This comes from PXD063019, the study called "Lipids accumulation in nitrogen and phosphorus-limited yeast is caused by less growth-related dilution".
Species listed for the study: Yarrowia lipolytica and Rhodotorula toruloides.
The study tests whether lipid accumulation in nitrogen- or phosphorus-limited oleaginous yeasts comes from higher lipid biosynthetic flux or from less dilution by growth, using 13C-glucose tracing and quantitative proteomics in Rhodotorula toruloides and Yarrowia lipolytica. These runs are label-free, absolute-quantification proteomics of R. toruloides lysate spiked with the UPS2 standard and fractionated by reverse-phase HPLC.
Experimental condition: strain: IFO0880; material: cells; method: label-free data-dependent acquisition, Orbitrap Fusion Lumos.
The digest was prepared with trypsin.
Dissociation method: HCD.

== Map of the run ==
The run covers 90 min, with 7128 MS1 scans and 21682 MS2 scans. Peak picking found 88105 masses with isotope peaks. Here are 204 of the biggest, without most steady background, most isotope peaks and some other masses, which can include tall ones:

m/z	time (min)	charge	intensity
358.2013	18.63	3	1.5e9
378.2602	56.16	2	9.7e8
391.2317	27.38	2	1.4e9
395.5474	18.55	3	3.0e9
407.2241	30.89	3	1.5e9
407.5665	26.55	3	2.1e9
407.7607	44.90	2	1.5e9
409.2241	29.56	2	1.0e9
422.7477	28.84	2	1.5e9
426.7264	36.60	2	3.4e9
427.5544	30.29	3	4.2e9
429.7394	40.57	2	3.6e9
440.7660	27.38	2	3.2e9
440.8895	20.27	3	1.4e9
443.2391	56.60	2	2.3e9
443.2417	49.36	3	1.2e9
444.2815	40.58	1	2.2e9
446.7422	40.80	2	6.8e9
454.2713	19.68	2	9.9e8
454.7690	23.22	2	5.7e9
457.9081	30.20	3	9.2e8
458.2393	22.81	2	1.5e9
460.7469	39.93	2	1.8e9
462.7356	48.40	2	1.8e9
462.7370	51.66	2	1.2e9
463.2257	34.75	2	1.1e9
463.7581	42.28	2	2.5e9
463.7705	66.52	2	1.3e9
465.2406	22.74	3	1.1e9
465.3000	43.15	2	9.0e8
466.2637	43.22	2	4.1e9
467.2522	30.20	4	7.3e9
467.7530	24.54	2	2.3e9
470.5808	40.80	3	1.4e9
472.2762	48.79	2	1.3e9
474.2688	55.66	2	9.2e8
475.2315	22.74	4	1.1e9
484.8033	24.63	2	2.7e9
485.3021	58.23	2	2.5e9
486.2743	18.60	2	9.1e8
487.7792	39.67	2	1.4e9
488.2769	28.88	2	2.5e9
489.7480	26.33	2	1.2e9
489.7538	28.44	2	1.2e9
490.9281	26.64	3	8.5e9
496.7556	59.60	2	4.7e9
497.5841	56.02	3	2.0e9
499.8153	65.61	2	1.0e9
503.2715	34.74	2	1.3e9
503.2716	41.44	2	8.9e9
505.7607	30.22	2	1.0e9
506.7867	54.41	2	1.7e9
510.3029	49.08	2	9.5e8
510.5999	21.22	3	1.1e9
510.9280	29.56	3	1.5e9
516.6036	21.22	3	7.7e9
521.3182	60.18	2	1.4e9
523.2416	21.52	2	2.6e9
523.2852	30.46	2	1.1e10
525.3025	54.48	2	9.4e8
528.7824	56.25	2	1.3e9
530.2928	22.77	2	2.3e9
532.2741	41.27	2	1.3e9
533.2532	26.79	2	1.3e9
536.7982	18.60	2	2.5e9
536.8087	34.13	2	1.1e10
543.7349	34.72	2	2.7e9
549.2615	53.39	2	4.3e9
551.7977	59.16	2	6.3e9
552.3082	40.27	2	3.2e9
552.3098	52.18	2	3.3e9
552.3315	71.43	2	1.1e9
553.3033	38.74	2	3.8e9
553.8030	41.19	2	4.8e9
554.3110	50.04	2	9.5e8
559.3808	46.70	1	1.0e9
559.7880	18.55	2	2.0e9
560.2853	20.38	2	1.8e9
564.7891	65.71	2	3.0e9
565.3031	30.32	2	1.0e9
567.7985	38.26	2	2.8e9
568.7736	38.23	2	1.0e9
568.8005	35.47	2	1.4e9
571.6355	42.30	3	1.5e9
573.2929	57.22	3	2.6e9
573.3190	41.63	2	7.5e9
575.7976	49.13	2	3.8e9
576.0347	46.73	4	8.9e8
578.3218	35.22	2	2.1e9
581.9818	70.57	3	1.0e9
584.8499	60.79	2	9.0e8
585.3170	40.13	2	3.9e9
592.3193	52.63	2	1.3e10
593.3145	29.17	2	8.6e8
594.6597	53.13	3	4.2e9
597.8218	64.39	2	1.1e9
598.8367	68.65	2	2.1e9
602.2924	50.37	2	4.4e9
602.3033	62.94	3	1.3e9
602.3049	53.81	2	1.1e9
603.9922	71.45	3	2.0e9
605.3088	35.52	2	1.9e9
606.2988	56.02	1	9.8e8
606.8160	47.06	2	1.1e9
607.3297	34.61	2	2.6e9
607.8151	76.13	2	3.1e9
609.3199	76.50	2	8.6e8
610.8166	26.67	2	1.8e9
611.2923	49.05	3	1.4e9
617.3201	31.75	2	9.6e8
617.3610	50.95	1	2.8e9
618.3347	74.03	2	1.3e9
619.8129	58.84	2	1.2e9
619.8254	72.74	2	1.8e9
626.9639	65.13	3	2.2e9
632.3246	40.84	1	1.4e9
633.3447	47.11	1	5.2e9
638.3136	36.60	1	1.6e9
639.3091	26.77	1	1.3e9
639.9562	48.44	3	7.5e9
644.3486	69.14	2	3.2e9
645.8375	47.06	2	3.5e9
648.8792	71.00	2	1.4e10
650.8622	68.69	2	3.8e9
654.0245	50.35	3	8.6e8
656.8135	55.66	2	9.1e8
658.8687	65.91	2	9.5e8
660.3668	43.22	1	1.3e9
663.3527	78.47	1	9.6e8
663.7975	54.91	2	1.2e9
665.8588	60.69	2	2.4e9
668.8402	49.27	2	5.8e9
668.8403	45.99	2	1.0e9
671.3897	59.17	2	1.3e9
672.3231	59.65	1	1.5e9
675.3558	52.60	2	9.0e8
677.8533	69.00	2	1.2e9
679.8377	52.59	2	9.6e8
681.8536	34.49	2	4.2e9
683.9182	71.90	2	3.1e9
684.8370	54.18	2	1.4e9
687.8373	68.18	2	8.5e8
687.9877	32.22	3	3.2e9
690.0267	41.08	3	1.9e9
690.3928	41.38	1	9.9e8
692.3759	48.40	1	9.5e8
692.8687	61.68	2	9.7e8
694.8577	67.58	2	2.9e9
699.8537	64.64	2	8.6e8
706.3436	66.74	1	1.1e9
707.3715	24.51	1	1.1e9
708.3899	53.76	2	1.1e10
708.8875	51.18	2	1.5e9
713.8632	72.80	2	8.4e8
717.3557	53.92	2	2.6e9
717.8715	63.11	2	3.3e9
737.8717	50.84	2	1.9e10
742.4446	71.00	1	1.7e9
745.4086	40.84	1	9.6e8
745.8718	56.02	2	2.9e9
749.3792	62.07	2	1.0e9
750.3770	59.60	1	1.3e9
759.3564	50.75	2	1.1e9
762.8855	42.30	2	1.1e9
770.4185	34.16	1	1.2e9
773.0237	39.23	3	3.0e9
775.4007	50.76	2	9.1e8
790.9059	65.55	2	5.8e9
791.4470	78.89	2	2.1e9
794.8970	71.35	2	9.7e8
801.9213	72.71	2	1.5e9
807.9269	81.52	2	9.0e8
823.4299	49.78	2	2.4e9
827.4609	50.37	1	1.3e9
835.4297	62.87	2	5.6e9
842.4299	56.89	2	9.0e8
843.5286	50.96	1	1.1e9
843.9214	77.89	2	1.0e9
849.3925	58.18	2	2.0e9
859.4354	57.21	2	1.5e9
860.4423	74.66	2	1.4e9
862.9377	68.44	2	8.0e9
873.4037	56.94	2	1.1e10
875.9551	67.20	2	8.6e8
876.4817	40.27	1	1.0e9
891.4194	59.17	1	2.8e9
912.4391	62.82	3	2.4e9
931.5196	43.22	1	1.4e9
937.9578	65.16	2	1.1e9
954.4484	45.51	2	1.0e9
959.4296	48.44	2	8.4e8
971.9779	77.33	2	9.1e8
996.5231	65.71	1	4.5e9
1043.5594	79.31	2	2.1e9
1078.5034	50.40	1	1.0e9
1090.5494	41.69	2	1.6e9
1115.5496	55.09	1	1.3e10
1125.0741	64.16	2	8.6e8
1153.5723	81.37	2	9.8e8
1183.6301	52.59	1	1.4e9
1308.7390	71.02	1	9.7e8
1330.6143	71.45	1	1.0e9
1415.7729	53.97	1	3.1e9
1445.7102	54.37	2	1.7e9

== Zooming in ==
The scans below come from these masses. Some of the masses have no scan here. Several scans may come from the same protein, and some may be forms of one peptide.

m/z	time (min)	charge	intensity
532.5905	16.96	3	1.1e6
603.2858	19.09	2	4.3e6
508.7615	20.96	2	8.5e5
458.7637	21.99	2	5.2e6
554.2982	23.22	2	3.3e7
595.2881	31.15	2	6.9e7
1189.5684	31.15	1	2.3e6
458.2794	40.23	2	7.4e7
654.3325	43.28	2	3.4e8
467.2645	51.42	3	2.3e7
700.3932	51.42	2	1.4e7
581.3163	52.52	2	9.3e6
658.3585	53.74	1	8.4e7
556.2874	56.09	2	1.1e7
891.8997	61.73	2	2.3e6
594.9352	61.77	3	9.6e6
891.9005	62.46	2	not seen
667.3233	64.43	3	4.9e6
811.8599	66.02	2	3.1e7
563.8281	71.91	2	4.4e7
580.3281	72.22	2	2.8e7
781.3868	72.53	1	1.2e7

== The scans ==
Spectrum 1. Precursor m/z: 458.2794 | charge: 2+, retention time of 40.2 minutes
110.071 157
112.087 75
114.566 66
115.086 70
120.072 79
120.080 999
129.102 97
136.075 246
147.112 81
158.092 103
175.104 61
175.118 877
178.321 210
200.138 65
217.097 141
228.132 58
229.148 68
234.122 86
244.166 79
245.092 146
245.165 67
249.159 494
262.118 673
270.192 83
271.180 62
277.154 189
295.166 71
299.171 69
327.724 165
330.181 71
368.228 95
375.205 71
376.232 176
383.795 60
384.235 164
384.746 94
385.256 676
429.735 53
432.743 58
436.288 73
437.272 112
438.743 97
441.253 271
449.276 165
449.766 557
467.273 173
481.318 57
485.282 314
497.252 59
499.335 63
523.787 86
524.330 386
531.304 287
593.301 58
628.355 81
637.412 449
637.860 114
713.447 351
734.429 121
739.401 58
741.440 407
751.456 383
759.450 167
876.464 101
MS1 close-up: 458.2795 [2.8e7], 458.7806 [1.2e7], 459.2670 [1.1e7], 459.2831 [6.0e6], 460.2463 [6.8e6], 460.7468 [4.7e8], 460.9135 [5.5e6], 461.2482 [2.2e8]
Best match: FNIRPLR [probable]
Protein: RHTO0S09e02828g1_1 (RHTO0S_09e02828g, A0A061BBM6)
Interpreted peaks: 175.118: y1 | 385.256: y3 | 271.180: y4(2+) | 327.724: y5(2+) | 384.746: y6(2+) | 262.118: b2 | 375.205: b3 | 531.304: b4 | 628.355: b5 | 741.440: b6 | 158.092: y1-NH3 | 270.192: y2-H2O | 368.228: y3-NH3 | 524.330: y4-NH3 | 637.412: y5-NH3 | 751.456: y6-NH3 | 376.232: y6-NH3(2+) | 245.092: b2-NH3 | 234.122: a2 | 713.447: a6 | 449.276: parent-H2O(2+) | 449.766: parent-NH3(2+) | 200.138: int(NI-CO) | 228.132: int(NI) | 384.235: int(NIR) | 112.087: imm(R-NH3) | 120.080: imm(F)

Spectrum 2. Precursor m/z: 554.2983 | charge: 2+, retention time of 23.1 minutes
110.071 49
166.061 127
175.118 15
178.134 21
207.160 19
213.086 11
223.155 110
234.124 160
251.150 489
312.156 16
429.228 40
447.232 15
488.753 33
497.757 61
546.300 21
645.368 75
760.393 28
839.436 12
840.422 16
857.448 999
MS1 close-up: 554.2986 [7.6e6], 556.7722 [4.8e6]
Best match: LHPDVVASNR [confident]
Protein: linoleate 8R-lipoxygenase (FGENESH: predicted gene_11.116, A0A0K3CJB8)
Interpreted peaks: 175.118: y1 | 447.232: y4 | 546.300: y5 | 645.368: y6 | 760.393: y7 | 857.448: y8 | 429.228: y8(2+) | 497.757: y9(2+) | 251.150: b2 | 839.436: y8-H2O | 840.422: y8-NH3 | 488.753: y9-H2O(2+) | 223.155: a2 | 213.086: int(PD) | 312.156: int(PDV) | 110.071: imm(H)

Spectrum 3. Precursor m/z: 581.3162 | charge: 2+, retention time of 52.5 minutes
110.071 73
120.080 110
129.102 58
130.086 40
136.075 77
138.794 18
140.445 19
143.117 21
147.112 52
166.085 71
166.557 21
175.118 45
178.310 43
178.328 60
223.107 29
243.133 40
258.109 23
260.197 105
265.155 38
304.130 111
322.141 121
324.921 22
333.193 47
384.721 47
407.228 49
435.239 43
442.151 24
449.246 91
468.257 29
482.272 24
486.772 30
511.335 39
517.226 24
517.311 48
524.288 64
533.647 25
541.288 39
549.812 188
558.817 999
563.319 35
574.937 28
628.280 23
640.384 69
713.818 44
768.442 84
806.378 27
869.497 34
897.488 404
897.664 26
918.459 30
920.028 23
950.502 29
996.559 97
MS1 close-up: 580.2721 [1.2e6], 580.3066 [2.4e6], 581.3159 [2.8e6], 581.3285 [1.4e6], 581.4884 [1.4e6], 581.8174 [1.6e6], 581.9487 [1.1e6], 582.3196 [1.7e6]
Best match: IRQLEQEVF [probable]
Protein: Uncharacterized protein (AAT19DRAFT_13996, A0A2T0AAD6)
Interpreted peaks: 166.085: y1 | 265.155: y2 | 511.335: b4 | 640.384: b5 | 768.442: b6 | 384.721: b6(2+) | 897.488: b7 | 449.246: b7(2+) | 996.559: b8 | 120.080: imm(F)

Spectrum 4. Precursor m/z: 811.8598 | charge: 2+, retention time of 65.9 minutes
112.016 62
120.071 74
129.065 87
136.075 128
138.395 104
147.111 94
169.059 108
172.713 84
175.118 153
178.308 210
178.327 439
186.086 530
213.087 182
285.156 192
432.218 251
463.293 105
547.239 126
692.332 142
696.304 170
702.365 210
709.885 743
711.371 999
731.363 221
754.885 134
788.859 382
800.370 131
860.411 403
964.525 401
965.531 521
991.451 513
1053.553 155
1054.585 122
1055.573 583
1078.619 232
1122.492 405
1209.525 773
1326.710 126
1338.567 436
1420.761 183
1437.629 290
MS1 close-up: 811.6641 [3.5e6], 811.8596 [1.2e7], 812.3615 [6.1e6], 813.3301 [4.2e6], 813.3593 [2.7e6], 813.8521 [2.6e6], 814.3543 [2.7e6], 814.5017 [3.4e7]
Best match: GQVESMMEALDQER [confident]
Protein: Uncharacterized protein (AAT19DRAFT_13996, A0A2T0AAD6)
Interpreted peaks: 175.118: y1 | 432.218: y3 | 547.239: y4 | 731.363: y6 | 860.411: y7 | 991.451: y8 | 1122.492: y9 | 1209.525: y10 | 1338.567: y11 | 1437.629: y12 | 186.086: b2 | 285.156: b3 | 169.059: b2-NH3

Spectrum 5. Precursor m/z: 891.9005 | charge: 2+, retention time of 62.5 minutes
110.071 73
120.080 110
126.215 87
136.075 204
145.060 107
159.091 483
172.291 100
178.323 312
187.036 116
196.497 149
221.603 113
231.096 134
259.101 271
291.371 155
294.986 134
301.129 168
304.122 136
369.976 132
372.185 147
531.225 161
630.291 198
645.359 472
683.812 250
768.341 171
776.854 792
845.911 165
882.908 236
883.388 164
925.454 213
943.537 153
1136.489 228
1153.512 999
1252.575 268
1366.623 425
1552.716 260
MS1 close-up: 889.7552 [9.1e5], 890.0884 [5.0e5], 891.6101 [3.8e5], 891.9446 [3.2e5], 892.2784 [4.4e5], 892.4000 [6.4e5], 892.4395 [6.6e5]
Best match: TEWNVC[Nethylmaleimide]TMNEFRK [probable]
Protein: linoleate 8R-lipoxygenase (FGENESH: predicted gene_11.116, A0A0K3CJB8)
Interpreted peaks: 925.454: y7 | 1153.512: y8 | 1252.575: y9 | 1366.623: y10 | 683.812: y10(2+) | 1552.716: y11 | 776.854: y11(2+) | 231.096: b2 | 531.225: b4 | 630.291: b5 | 1136.489: y8-NH3 | 768.341: y11-NH3(2+) | 882.908: parent-H2O(2+) | 883.388: parent-NH3(2+) | 301.129: int(WN) | 120.080: imm(F) | 159.091: imm(W)

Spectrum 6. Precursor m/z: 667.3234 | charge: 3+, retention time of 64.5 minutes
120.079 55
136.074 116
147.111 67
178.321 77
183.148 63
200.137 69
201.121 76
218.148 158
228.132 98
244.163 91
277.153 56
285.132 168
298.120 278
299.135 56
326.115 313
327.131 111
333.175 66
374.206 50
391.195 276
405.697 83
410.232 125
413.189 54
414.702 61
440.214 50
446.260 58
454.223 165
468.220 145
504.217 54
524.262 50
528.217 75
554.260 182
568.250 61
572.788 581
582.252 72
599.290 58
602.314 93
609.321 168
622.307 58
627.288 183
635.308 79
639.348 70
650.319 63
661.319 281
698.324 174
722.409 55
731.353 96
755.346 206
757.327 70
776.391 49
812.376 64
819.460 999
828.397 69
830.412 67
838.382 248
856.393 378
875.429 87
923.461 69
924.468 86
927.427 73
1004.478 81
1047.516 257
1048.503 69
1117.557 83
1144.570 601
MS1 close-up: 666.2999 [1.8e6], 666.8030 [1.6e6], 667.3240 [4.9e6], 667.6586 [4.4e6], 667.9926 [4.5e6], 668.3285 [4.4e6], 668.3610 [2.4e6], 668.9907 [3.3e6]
Best match: FHQDVAGTPC[Nethylmaleimide]PIYIDAK [confident]
Protein: linoleate 8R-lipoxygenase (FGENESH: predicted gene_11.116, A0A0K3CJB8)
Interpreted peaks: 147.111: y1 | 218.148: y2 | 333.175: y3 | 446.260: y4 | 609.321: y5 | 722.409: y6 | 819.460: y7 | 410.232: y7(2+) | 1047.516: y8 | 524.262: y8(2+) | 1144.570: y9 | 572.788: y9(2+) | 285.132: b2 | 413.189: b3 | 528.217: b4 | 627.288: b5 | 698.324: b6 | 755.346: b7 | 856.393: b8 | 927.427: b16(2+) | 200.137: y2-H2O | 201.121: y2-NH3 | 838.382: b8-H2O | 468.220: b9-H2O(2+) | 582.252: b10-H2O(2+) | 599.290: a5 | 828.397: a8 | 661.319: parent-H2O(3+) | 228.132: int(VAG) | 277.153: int(IY) | 298.120: int(PC[Nethylmaleimide]-CO) | 326.115: int(PC[Nethylmaleimide]) | 374.206: int(PIY) | 602.314: int(PIYID) | 120.079: imm(F) | 136.074: imm(Y)

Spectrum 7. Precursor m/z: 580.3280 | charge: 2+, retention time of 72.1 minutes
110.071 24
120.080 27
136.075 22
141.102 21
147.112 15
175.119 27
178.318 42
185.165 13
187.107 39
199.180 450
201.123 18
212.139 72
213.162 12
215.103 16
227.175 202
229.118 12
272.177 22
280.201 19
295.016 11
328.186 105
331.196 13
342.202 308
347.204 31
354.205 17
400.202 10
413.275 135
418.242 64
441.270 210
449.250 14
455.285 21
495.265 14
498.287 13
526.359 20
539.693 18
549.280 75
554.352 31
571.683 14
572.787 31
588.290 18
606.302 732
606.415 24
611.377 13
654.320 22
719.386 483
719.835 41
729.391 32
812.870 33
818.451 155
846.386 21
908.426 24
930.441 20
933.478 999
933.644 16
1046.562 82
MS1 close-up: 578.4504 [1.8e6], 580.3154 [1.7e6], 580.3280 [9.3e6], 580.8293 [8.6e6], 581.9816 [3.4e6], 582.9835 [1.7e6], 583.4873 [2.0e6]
Best match: IIDVLGMATAR [confident]
Protein: linoleate 8R-lipoxygenase (FGENESH: predicted gene_11.116, A0A0K3CJB8)
Interpreted peaks: 175.119: y1 | 347.204: y3 | 418.242: y4 | 549.280: y5 | 606.302: y6 | 719.386: y7 | 818.451: y8 | 933.478: y9 | 1046.562: y10 | 227.175: b2 | 342.202: b3 | 441.270: b4 | 554.352: b5 | 611.377: b6 | 588.290: y6-H2O | 199.180: a2 | 413.275: a4 | 526.359: a5 | 187.107: int(DV-CO) | 201.123: int(ID-CO) | 215.103: int(DV) | 229.118: int(ID) | 328.186: int(IDV)

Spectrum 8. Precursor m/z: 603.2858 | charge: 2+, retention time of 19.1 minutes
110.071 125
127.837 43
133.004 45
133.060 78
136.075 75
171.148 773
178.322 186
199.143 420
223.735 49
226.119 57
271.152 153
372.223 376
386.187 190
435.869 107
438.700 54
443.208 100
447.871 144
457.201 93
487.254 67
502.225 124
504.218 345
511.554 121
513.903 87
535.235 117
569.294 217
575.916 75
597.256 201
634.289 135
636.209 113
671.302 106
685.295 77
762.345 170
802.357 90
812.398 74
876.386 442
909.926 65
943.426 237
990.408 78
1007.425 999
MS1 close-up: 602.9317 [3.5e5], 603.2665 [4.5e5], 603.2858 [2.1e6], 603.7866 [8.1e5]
Best match: VVMNQM[Oxidation]DPQK [confident]
Protein: RHTO0S09e02828g1_1 (RHTO0S_09e02828g, A0A061BBM6)
Interpreted peaks: 372.223: y3 | 487.254: y4 | 634.289: y5 | 762.345: y6 | 876.386: y7 | 438.700: y7(2+) | 1007.425: y8 | 504.218: y8(2+) | 199.143: b2 | 943.426: y8-CH4SO | 990.408: y8-NH3 | 171.148: a2 | 226.119: int(PQ)

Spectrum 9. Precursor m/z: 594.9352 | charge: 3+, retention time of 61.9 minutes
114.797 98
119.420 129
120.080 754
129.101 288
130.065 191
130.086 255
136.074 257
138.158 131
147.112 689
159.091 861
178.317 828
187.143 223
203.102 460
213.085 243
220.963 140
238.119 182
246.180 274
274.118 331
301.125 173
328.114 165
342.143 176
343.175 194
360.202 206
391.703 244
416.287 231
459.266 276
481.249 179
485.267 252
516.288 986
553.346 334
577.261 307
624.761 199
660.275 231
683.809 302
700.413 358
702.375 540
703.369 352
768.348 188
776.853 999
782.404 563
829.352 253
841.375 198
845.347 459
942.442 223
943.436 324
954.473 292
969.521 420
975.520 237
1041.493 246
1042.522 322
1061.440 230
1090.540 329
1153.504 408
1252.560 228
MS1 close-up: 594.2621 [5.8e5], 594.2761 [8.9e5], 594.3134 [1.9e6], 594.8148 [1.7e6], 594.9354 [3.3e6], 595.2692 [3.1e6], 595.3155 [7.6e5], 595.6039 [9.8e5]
Same neutral mass as scan 5, in a different charge state. Shared peaks include scan 5's y8, y9, y10(2+) and y11(2+).
Best match: TEWNVC[Nethylmaleimide]TMNEFRK [confident]
Protein: linoleate 8R-lipoxygenase (FGENESH: predicted gene_11.116, A0A0K3CJB8)
Interpreted peaks: 147.112: y1 | 1153.504: y8 | 577.261: y8(2+) | 1252.560: y9 | 683.809: y10(2+) | 776.853: y11(2+) | 841.375: y12(2+) | 129.101: y1-H2O | 130.086: y1-NH3 | 768.348: y11-NH3(2+) | 213.085: b2-H2O | 203.102: a2 | 120.080: imm(F) | 159.091: imm(W)

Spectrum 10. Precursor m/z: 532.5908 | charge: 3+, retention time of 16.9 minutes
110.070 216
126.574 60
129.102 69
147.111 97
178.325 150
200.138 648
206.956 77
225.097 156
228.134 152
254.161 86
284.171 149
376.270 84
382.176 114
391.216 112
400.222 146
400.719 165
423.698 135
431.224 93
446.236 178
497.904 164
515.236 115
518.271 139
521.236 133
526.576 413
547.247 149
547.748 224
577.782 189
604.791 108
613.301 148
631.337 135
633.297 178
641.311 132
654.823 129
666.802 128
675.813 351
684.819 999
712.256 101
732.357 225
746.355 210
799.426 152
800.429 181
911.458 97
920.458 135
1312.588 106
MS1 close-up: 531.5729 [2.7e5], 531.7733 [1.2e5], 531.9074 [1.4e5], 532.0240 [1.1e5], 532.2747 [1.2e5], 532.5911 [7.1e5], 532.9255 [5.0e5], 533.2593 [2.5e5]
Best match: no peptide assigned

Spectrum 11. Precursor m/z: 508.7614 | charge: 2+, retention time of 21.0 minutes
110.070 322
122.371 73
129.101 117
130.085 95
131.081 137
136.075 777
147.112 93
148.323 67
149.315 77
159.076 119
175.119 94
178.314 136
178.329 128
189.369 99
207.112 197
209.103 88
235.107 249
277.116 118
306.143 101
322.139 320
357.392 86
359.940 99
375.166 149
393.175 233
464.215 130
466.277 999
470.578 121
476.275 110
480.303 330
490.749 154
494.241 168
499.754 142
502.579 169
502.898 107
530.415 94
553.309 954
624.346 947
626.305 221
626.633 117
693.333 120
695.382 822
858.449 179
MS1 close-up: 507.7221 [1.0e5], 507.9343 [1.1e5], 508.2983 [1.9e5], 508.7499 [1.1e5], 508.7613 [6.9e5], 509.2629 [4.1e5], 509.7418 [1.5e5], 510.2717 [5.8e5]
Best match: SAYAASPPPR [confident]
Protein: Uncharacterized protein (AAT19DRAFT_13996, A0A2T0AAD6)
Interpreted peaks: 175.119: y1 | 466.277: y4 | 553.309: y5 | 624.346: y6 | 695.382: y7 | 858.449: y8 | 159.076: b2 | 322.139: b3 | 393.175: b4 | 464.215: b5 | 375.166: b4-H2O | 131.081: a2 | 499.754: parent-H2O(2+) | 207.112: int(AY-CO) | 235.107: int(AY) | 306.143: int(AYA) | 136.075: imm(Y)

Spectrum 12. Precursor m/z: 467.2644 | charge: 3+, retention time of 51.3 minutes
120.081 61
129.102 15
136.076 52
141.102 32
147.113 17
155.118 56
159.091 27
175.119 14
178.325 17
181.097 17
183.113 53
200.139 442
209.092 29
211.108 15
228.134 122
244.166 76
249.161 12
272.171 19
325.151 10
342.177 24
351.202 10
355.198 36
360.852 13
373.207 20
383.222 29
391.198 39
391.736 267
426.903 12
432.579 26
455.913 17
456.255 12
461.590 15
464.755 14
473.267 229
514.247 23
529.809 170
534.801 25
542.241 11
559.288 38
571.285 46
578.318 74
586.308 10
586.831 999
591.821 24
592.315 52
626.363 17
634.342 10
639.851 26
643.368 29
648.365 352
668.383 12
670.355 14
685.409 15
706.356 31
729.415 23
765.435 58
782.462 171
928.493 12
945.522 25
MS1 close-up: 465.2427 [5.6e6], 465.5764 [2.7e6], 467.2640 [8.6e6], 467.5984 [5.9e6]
Best match: NINLYPGSLRPR [confident]
Protein: K Homology domain-containing protein (FGENESH: predicted gene_6.283, A0A0K3CG51)
Interpreted peaks: 175.119: y1 | 272.171: y2 | 685.409: y6 | 782.462: y7 | 391.736: y7(2+) | 945.522: y8 | 473.267: y8(2+) | 529.809: y9(2+) | 586.831: y10(2+) | 643.368: y11(2+) | 228.134: b2 | 342.177: b3 | 668.383: y6-NH3 | 765.435: y7-NH3 | 383.222: y7-NH3(2+) | 928.493: y8-NH3 | 464.755: y8-NH3(2+) | 578.318: y10-NH3(2+) | 211.108: b2-NH3 | 325.151: b3-NH3 | 200.139: a2 | 461.590: parent-NH3(3+) | 355.198: int(PGSL) | 391.198: int(NLY) | 136.076: imm(Y)

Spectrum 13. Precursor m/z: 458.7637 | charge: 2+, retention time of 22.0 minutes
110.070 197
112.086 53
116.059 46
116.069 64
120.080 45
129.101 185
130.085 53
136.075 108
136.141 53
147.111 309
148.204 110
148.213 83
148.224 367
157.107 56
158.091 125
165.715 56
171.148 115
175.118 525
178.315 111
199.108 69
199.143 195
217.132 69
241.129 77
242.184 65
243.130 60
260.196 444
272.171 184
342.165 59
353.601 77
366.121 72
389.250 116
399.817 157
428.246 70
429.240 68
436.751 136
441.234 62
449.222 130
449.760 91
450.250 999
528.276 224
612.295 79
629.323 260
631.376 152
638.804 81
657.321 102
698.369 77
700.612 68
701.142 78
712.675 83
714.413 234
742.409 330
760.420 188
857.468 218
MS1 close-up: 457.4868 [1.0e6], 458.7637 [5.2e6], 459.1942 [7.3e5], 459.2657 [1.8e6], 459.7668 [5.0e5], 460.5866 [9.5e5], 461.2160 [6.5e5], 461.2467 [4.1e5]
Best match: RELETLR [likely]
Protein: Uncharacterized protein (AAT19DRAFT_13996, A0A2T0AAD6), if the peptide is right
Interpreted peaks: 175.118: y1 | 389.250: y3 | 631.376: y5 | 760.420: y6 | 528.276: b4 | 629.323: b5 | 742.409: b6 | 157.107: y1-H2O | 158.091: y1-NH3 | 612.295: b5-NH3 | 714.413: a6 | 449.760: parent-H2O(2+) | 450.250: parent-NH3(2+) | 112.086: imm(R-NH3)

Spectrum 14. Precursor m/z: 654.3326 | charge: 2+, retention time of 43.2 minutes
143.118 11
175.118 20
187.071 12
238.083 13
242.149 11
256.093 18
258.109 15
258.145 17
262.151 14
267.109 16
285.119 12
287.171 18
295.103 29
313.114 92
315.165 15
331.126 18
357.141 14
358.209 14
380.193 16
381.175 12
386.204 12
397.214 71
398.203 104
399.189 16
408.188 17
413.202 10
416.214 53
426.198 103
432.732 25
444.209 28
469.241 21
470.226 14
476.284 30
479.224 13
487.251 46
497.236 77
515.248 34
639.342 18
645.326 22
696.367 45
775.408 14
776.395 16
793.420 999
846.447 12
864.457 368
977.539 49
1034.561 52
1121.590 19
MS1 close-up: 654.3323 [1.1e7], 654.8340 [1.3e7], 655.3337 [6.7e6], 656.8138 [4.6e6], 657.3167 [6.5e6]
Best match: EGSGLAPGYTISR [confident]
Protein: linoleate 8R-lipoxygenase (FGENESH: predicted gene_11.116, A0A0K3CJB8)
Interpreted peaks: 175.118: y1 | 262.151: y2 | 476.284: y4 | 639.342: y5 | 696.367: y6 | 793.420: y7 | 397.214: y7(2+) | 864.457: y8 | 432.732: y8(2+) | 977.539: y9 | 1034.561: y10 | 1121.590: y11 | 187.071: b2 | 331.126: b4 | 444.209: b5 | 515.248: b6 | 358.209: y3-NH3 | 775.408: y7-H2O | 776.395: y7-NH3 | 846.447: y8-H2O | 256.093: b3-H2O | 313.114: b4-H2O | 426.198: b5-H2O | 497.236: b6-H2O | 416.214: a5 | 487.251: a6 | 645.326: parent-H2O(2+) | 242.149: int(GLA) | 258.145: int(SGL) | 315.165: int(GSGL)

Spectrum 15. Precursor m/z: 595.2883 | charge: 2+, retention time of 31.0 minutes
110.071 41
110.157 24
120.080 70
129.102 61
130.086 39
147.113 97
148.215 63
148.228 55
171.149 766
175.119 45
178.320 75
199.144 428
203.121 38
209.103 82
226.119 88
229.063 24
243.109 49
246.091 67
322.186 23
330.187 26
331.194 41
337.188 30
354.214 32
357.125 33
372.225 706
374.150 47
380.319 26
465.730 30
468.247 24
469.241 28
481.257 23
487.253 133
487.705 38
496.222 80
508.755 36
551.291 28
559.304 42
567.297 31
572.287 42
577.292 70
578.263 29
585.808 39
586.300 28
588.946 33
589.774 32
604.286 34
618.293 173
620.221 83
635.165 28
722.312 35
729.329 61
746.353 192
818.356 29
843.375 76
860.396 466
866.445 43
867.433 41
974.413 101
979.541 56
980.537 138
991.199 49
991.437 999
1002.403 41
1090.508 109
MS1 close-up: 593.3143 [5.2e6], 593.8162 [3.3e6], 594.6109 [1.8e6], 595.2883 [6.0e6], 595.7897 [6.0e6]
Against scan 8, this peptide measures about 15.99 Da lighter. Recurring here: that scan's b2, y3 and y4. Shifted by that mass, divided by the ion's charge: scan 8's y5 to 618.293, y6 to 746.353, y7 to 860.396, y8 to 991.437, y8(2+) to 496.222.
Best match: VVMNQMDPQK [confident]
Protein: RHTO0S09e02828g1_1 (RHTO0S_09e02828g, A0A061BBM6)
Interpreted peaks: 147.113: y1 | 372.225: y3 | 487.253: y4 | 618.293: y5 | 746.353: y6 | 860.396: y7 | 991.437: y8 | 496.222: y8(2+) | 1090.508: y9 | 199.144: b2 | 330.187: b3 | 572.287: b5 | 818.356: b7 | 129.102: y1-H2O | 130.086: y1-NH3 | 354.214: y3-H2O | 469.241: y4-H2O | 729.329: y6-NH3 | 843.375: y7-NH3 | 974.413: y8-NH3 | 487.705: y8-NH3(2+) | 171.149: a2 | 226.119: int(PQ) | 243.109: int(NQ) | 246.091: int(MN) | 374.150: int(MNQ)

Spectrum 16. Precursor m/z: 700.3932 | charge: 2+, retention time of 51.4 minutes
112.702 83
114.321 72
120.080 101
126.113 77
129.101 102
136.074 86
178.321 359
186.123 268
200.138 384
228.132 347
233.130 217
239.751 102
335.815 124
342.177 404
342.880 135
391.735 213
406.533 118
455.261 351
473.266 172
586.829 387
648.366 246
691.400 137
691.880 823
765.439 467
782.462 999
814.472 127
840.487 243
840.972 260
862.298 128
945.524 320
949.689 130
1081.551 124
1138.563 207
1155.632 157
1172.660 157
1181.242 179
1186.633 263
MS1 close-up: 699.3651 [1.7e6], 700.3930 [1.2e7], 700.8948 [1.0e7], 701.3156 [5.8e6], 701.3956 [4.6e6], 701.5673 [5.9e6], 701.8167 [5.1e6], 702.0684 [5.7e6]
The same neutral mass as scan 12, at another charge and at about the same time. The peaks in common include that scan's b2, b3, y7, y7(2+), y8, y8(2+) and y10(2+).
Best match: NINLYPGSLRPR [probable]
Protein: K Homology domain-containing protein (FGENESH: predicted gene_6.283, A0A0K3CG51)
Interpreted peaks: 782.462: y7 | 391.735: y7(2+) | 945.524: y8 | 473.266: y8(2+) | 1172.660: y10 | 586.829: y10(2+) | 228.132: b2 | 342.177: b3 | 455.261: b4 | 765.439: y7-NH3 | 1155.632: y10-NH3 | 200.138: a2 | 691.880: parent-NH3(2+) | 136.074: imm(Y)

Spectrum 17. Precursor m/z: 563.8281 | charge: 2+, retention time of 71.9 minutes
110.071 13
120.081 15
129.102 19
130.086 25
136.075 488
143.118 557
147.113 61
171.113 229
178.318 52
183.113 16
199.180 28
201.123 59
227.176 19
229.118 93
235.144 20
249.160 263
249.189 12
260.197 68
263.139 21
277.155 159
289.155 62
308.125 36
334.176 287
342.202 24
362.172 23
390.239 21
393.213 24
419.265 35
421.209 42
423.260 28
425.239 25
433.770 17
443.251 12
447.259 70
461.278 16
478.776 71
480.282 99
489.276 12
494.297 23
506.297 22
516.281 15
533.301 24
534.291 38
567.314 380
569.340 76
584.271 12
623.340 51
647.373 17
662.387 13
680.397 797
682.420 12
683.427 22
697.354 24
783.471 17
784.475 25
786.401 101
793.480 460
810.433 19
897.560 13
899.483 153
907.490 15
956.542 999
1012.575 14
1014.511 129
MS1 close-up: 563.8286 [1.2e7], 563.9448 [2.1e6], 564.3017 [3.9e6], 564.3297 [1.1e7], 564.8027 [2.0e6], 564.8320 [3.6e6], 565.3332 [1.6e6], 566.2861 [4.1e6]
Best match: AVYLLSGYLK [confident]
Protein: DNA polymerase delta subunit 3 (FGENESH: predicted gene_3.140, A0A0K3CAE5)
Interpreted peaks: 147.113: y1 | 260.197: y2 | 423.260: y3 | 480.282: y4 | 567.314: y5 | 680.397: y6 | 793.480: y7 | 956.542: y8 | 478.776: y8(2+) | 171.113: b2 | 334.176: b3 | 447.259: b4 | 647.373: b6 | 129.102: y1-H2O | 130.086: y1-NH3 | 662.387: y6-H2O | 143.118: a2 | 419.265: a4 | 183.113: int(LS-H2O) | 199.180: int(LL-CO) | 201.123: int(LS) | 227.176: int(LL) | 235.144: int(VY-CO) | 249.160: int(YL-CO) | 263.139: int(VY) | 277.155: int(YL) | 308.125: int(SGY) | 390.239: int(YLL) | 421.209: int(LSGY) | 136.075: imm(Y)
Likely also present: IDLYESFIK (2+, m/z 564.30): 229.118: b2 | 342.202: b3 | 494.297: y4 | 623.340: y5 | 786.401: y6 | 899.483: y7 | 1014.511: y8

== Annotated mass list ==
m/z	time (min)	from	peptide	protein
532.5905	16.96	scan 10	unlabelled	-
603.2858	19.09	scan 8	VVMNQM[Oxidation]DPQK	RHTO0S09e02828g1_1 (A0A061BBM6)
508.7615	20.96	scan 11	SAYAASPPPR	Uncharacterized protein (A0A2T0AAD6)
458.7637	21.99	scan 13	RELETLR (uncertain)	Uncharacterized protein (A0A2T0AAD6), if the peptide is right
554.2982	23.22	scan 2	LHPDVVASNR	linoleate 8R-lipoxygenase (A0A0K3CJB8)
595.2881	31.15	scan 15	VVMNQMDPQK	RHTO0S09e02828g1_1 (A0A061BBM6)
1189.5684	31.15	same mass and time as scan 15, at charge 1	VVMNQMDPQK	RHTO0S09e02828g1_1 (A0A061BBM6)
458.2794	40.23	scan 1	FNIRPLR	RHTO0S09e02828g1_1 (A0A061BBM6)
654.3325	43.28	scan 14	EGSGLAPGYTISR	linoleate 8R-lipoxygenase (A0A0K3CJB8)
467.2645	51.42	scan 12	NINLYPGSLRPR	K Homology domain-containing protein (A0A0K3CG51)
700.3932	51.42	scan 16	NINLYPGSLRPR	K Homology domain-containing protein (A0A0K3CG51)
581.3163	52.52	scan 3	IRQLEQEVF	Uncharacterized protein (A0A2T0AAD6)
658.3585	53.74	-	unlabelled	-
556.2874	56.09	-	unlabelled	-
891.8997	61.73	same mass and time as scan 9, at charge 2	TEWNVC[Nethylmaleimide]TMNEFRK	linoleate 8R-lipoxygenase (A0A0K3CJB8)
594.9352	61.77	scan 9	TEWNVC[Nethylmaleimide]TMNEFRK	linoleate 8R-lipoxygenase (A0A0K3CJB8)
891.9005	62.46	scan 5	TEWNVC[Nethylmaleimide]TMNEFRK	linoleate 8R-lipoxygenase (A0A0K3CJB8)
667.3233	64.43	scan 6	FHQDVAGTPC[Nethylmaleimide]PIYIDAK	linoleate 8R-lipoxygenase (A0A0K3CJB8)
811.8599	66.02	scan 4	GQVESMMEALDQER	Uncharacterized protein (A0A2T0AAD6)
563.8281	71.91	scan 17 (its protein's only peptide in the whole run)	AVYLLSGYLK	DNA polymerase delta subunit 3 (A0A0K3CAE5) (rests on one peptide)
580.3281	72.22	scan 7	IIDVLGMATAR	linoleate 8R-lipoxygenase (A0A0K3CJB8)
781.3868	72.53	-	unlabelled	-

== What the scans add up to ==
- Scans 1, 8 and 15: 2 peptides of RHTO0S09e02828g1_1 (RHTO0S_09e02828g, A0A061BBM6). These scans cover residues 30-39 and 332-338 of its 362 residues.
- Scans 2, 5, 6, 7, 9 and 14: 5 peptides of linoleate 8R-lipoxygenase (FGENESH: predicted gene_11.116, A0A0K3CJB8). These scans cover residues 273-282, 498-521, 570-582 and 1074-1090 of its 1107 residues.
- Scans 3, 4 and 11: 3 peptides of Uncharacterized protein (AAT19DRAFT_13996, A0A2T0AAD6). These scans cover residues 182-191, 1591-1599 and 1617-1630 of its 1822 residues. Scan 13 may belong here too.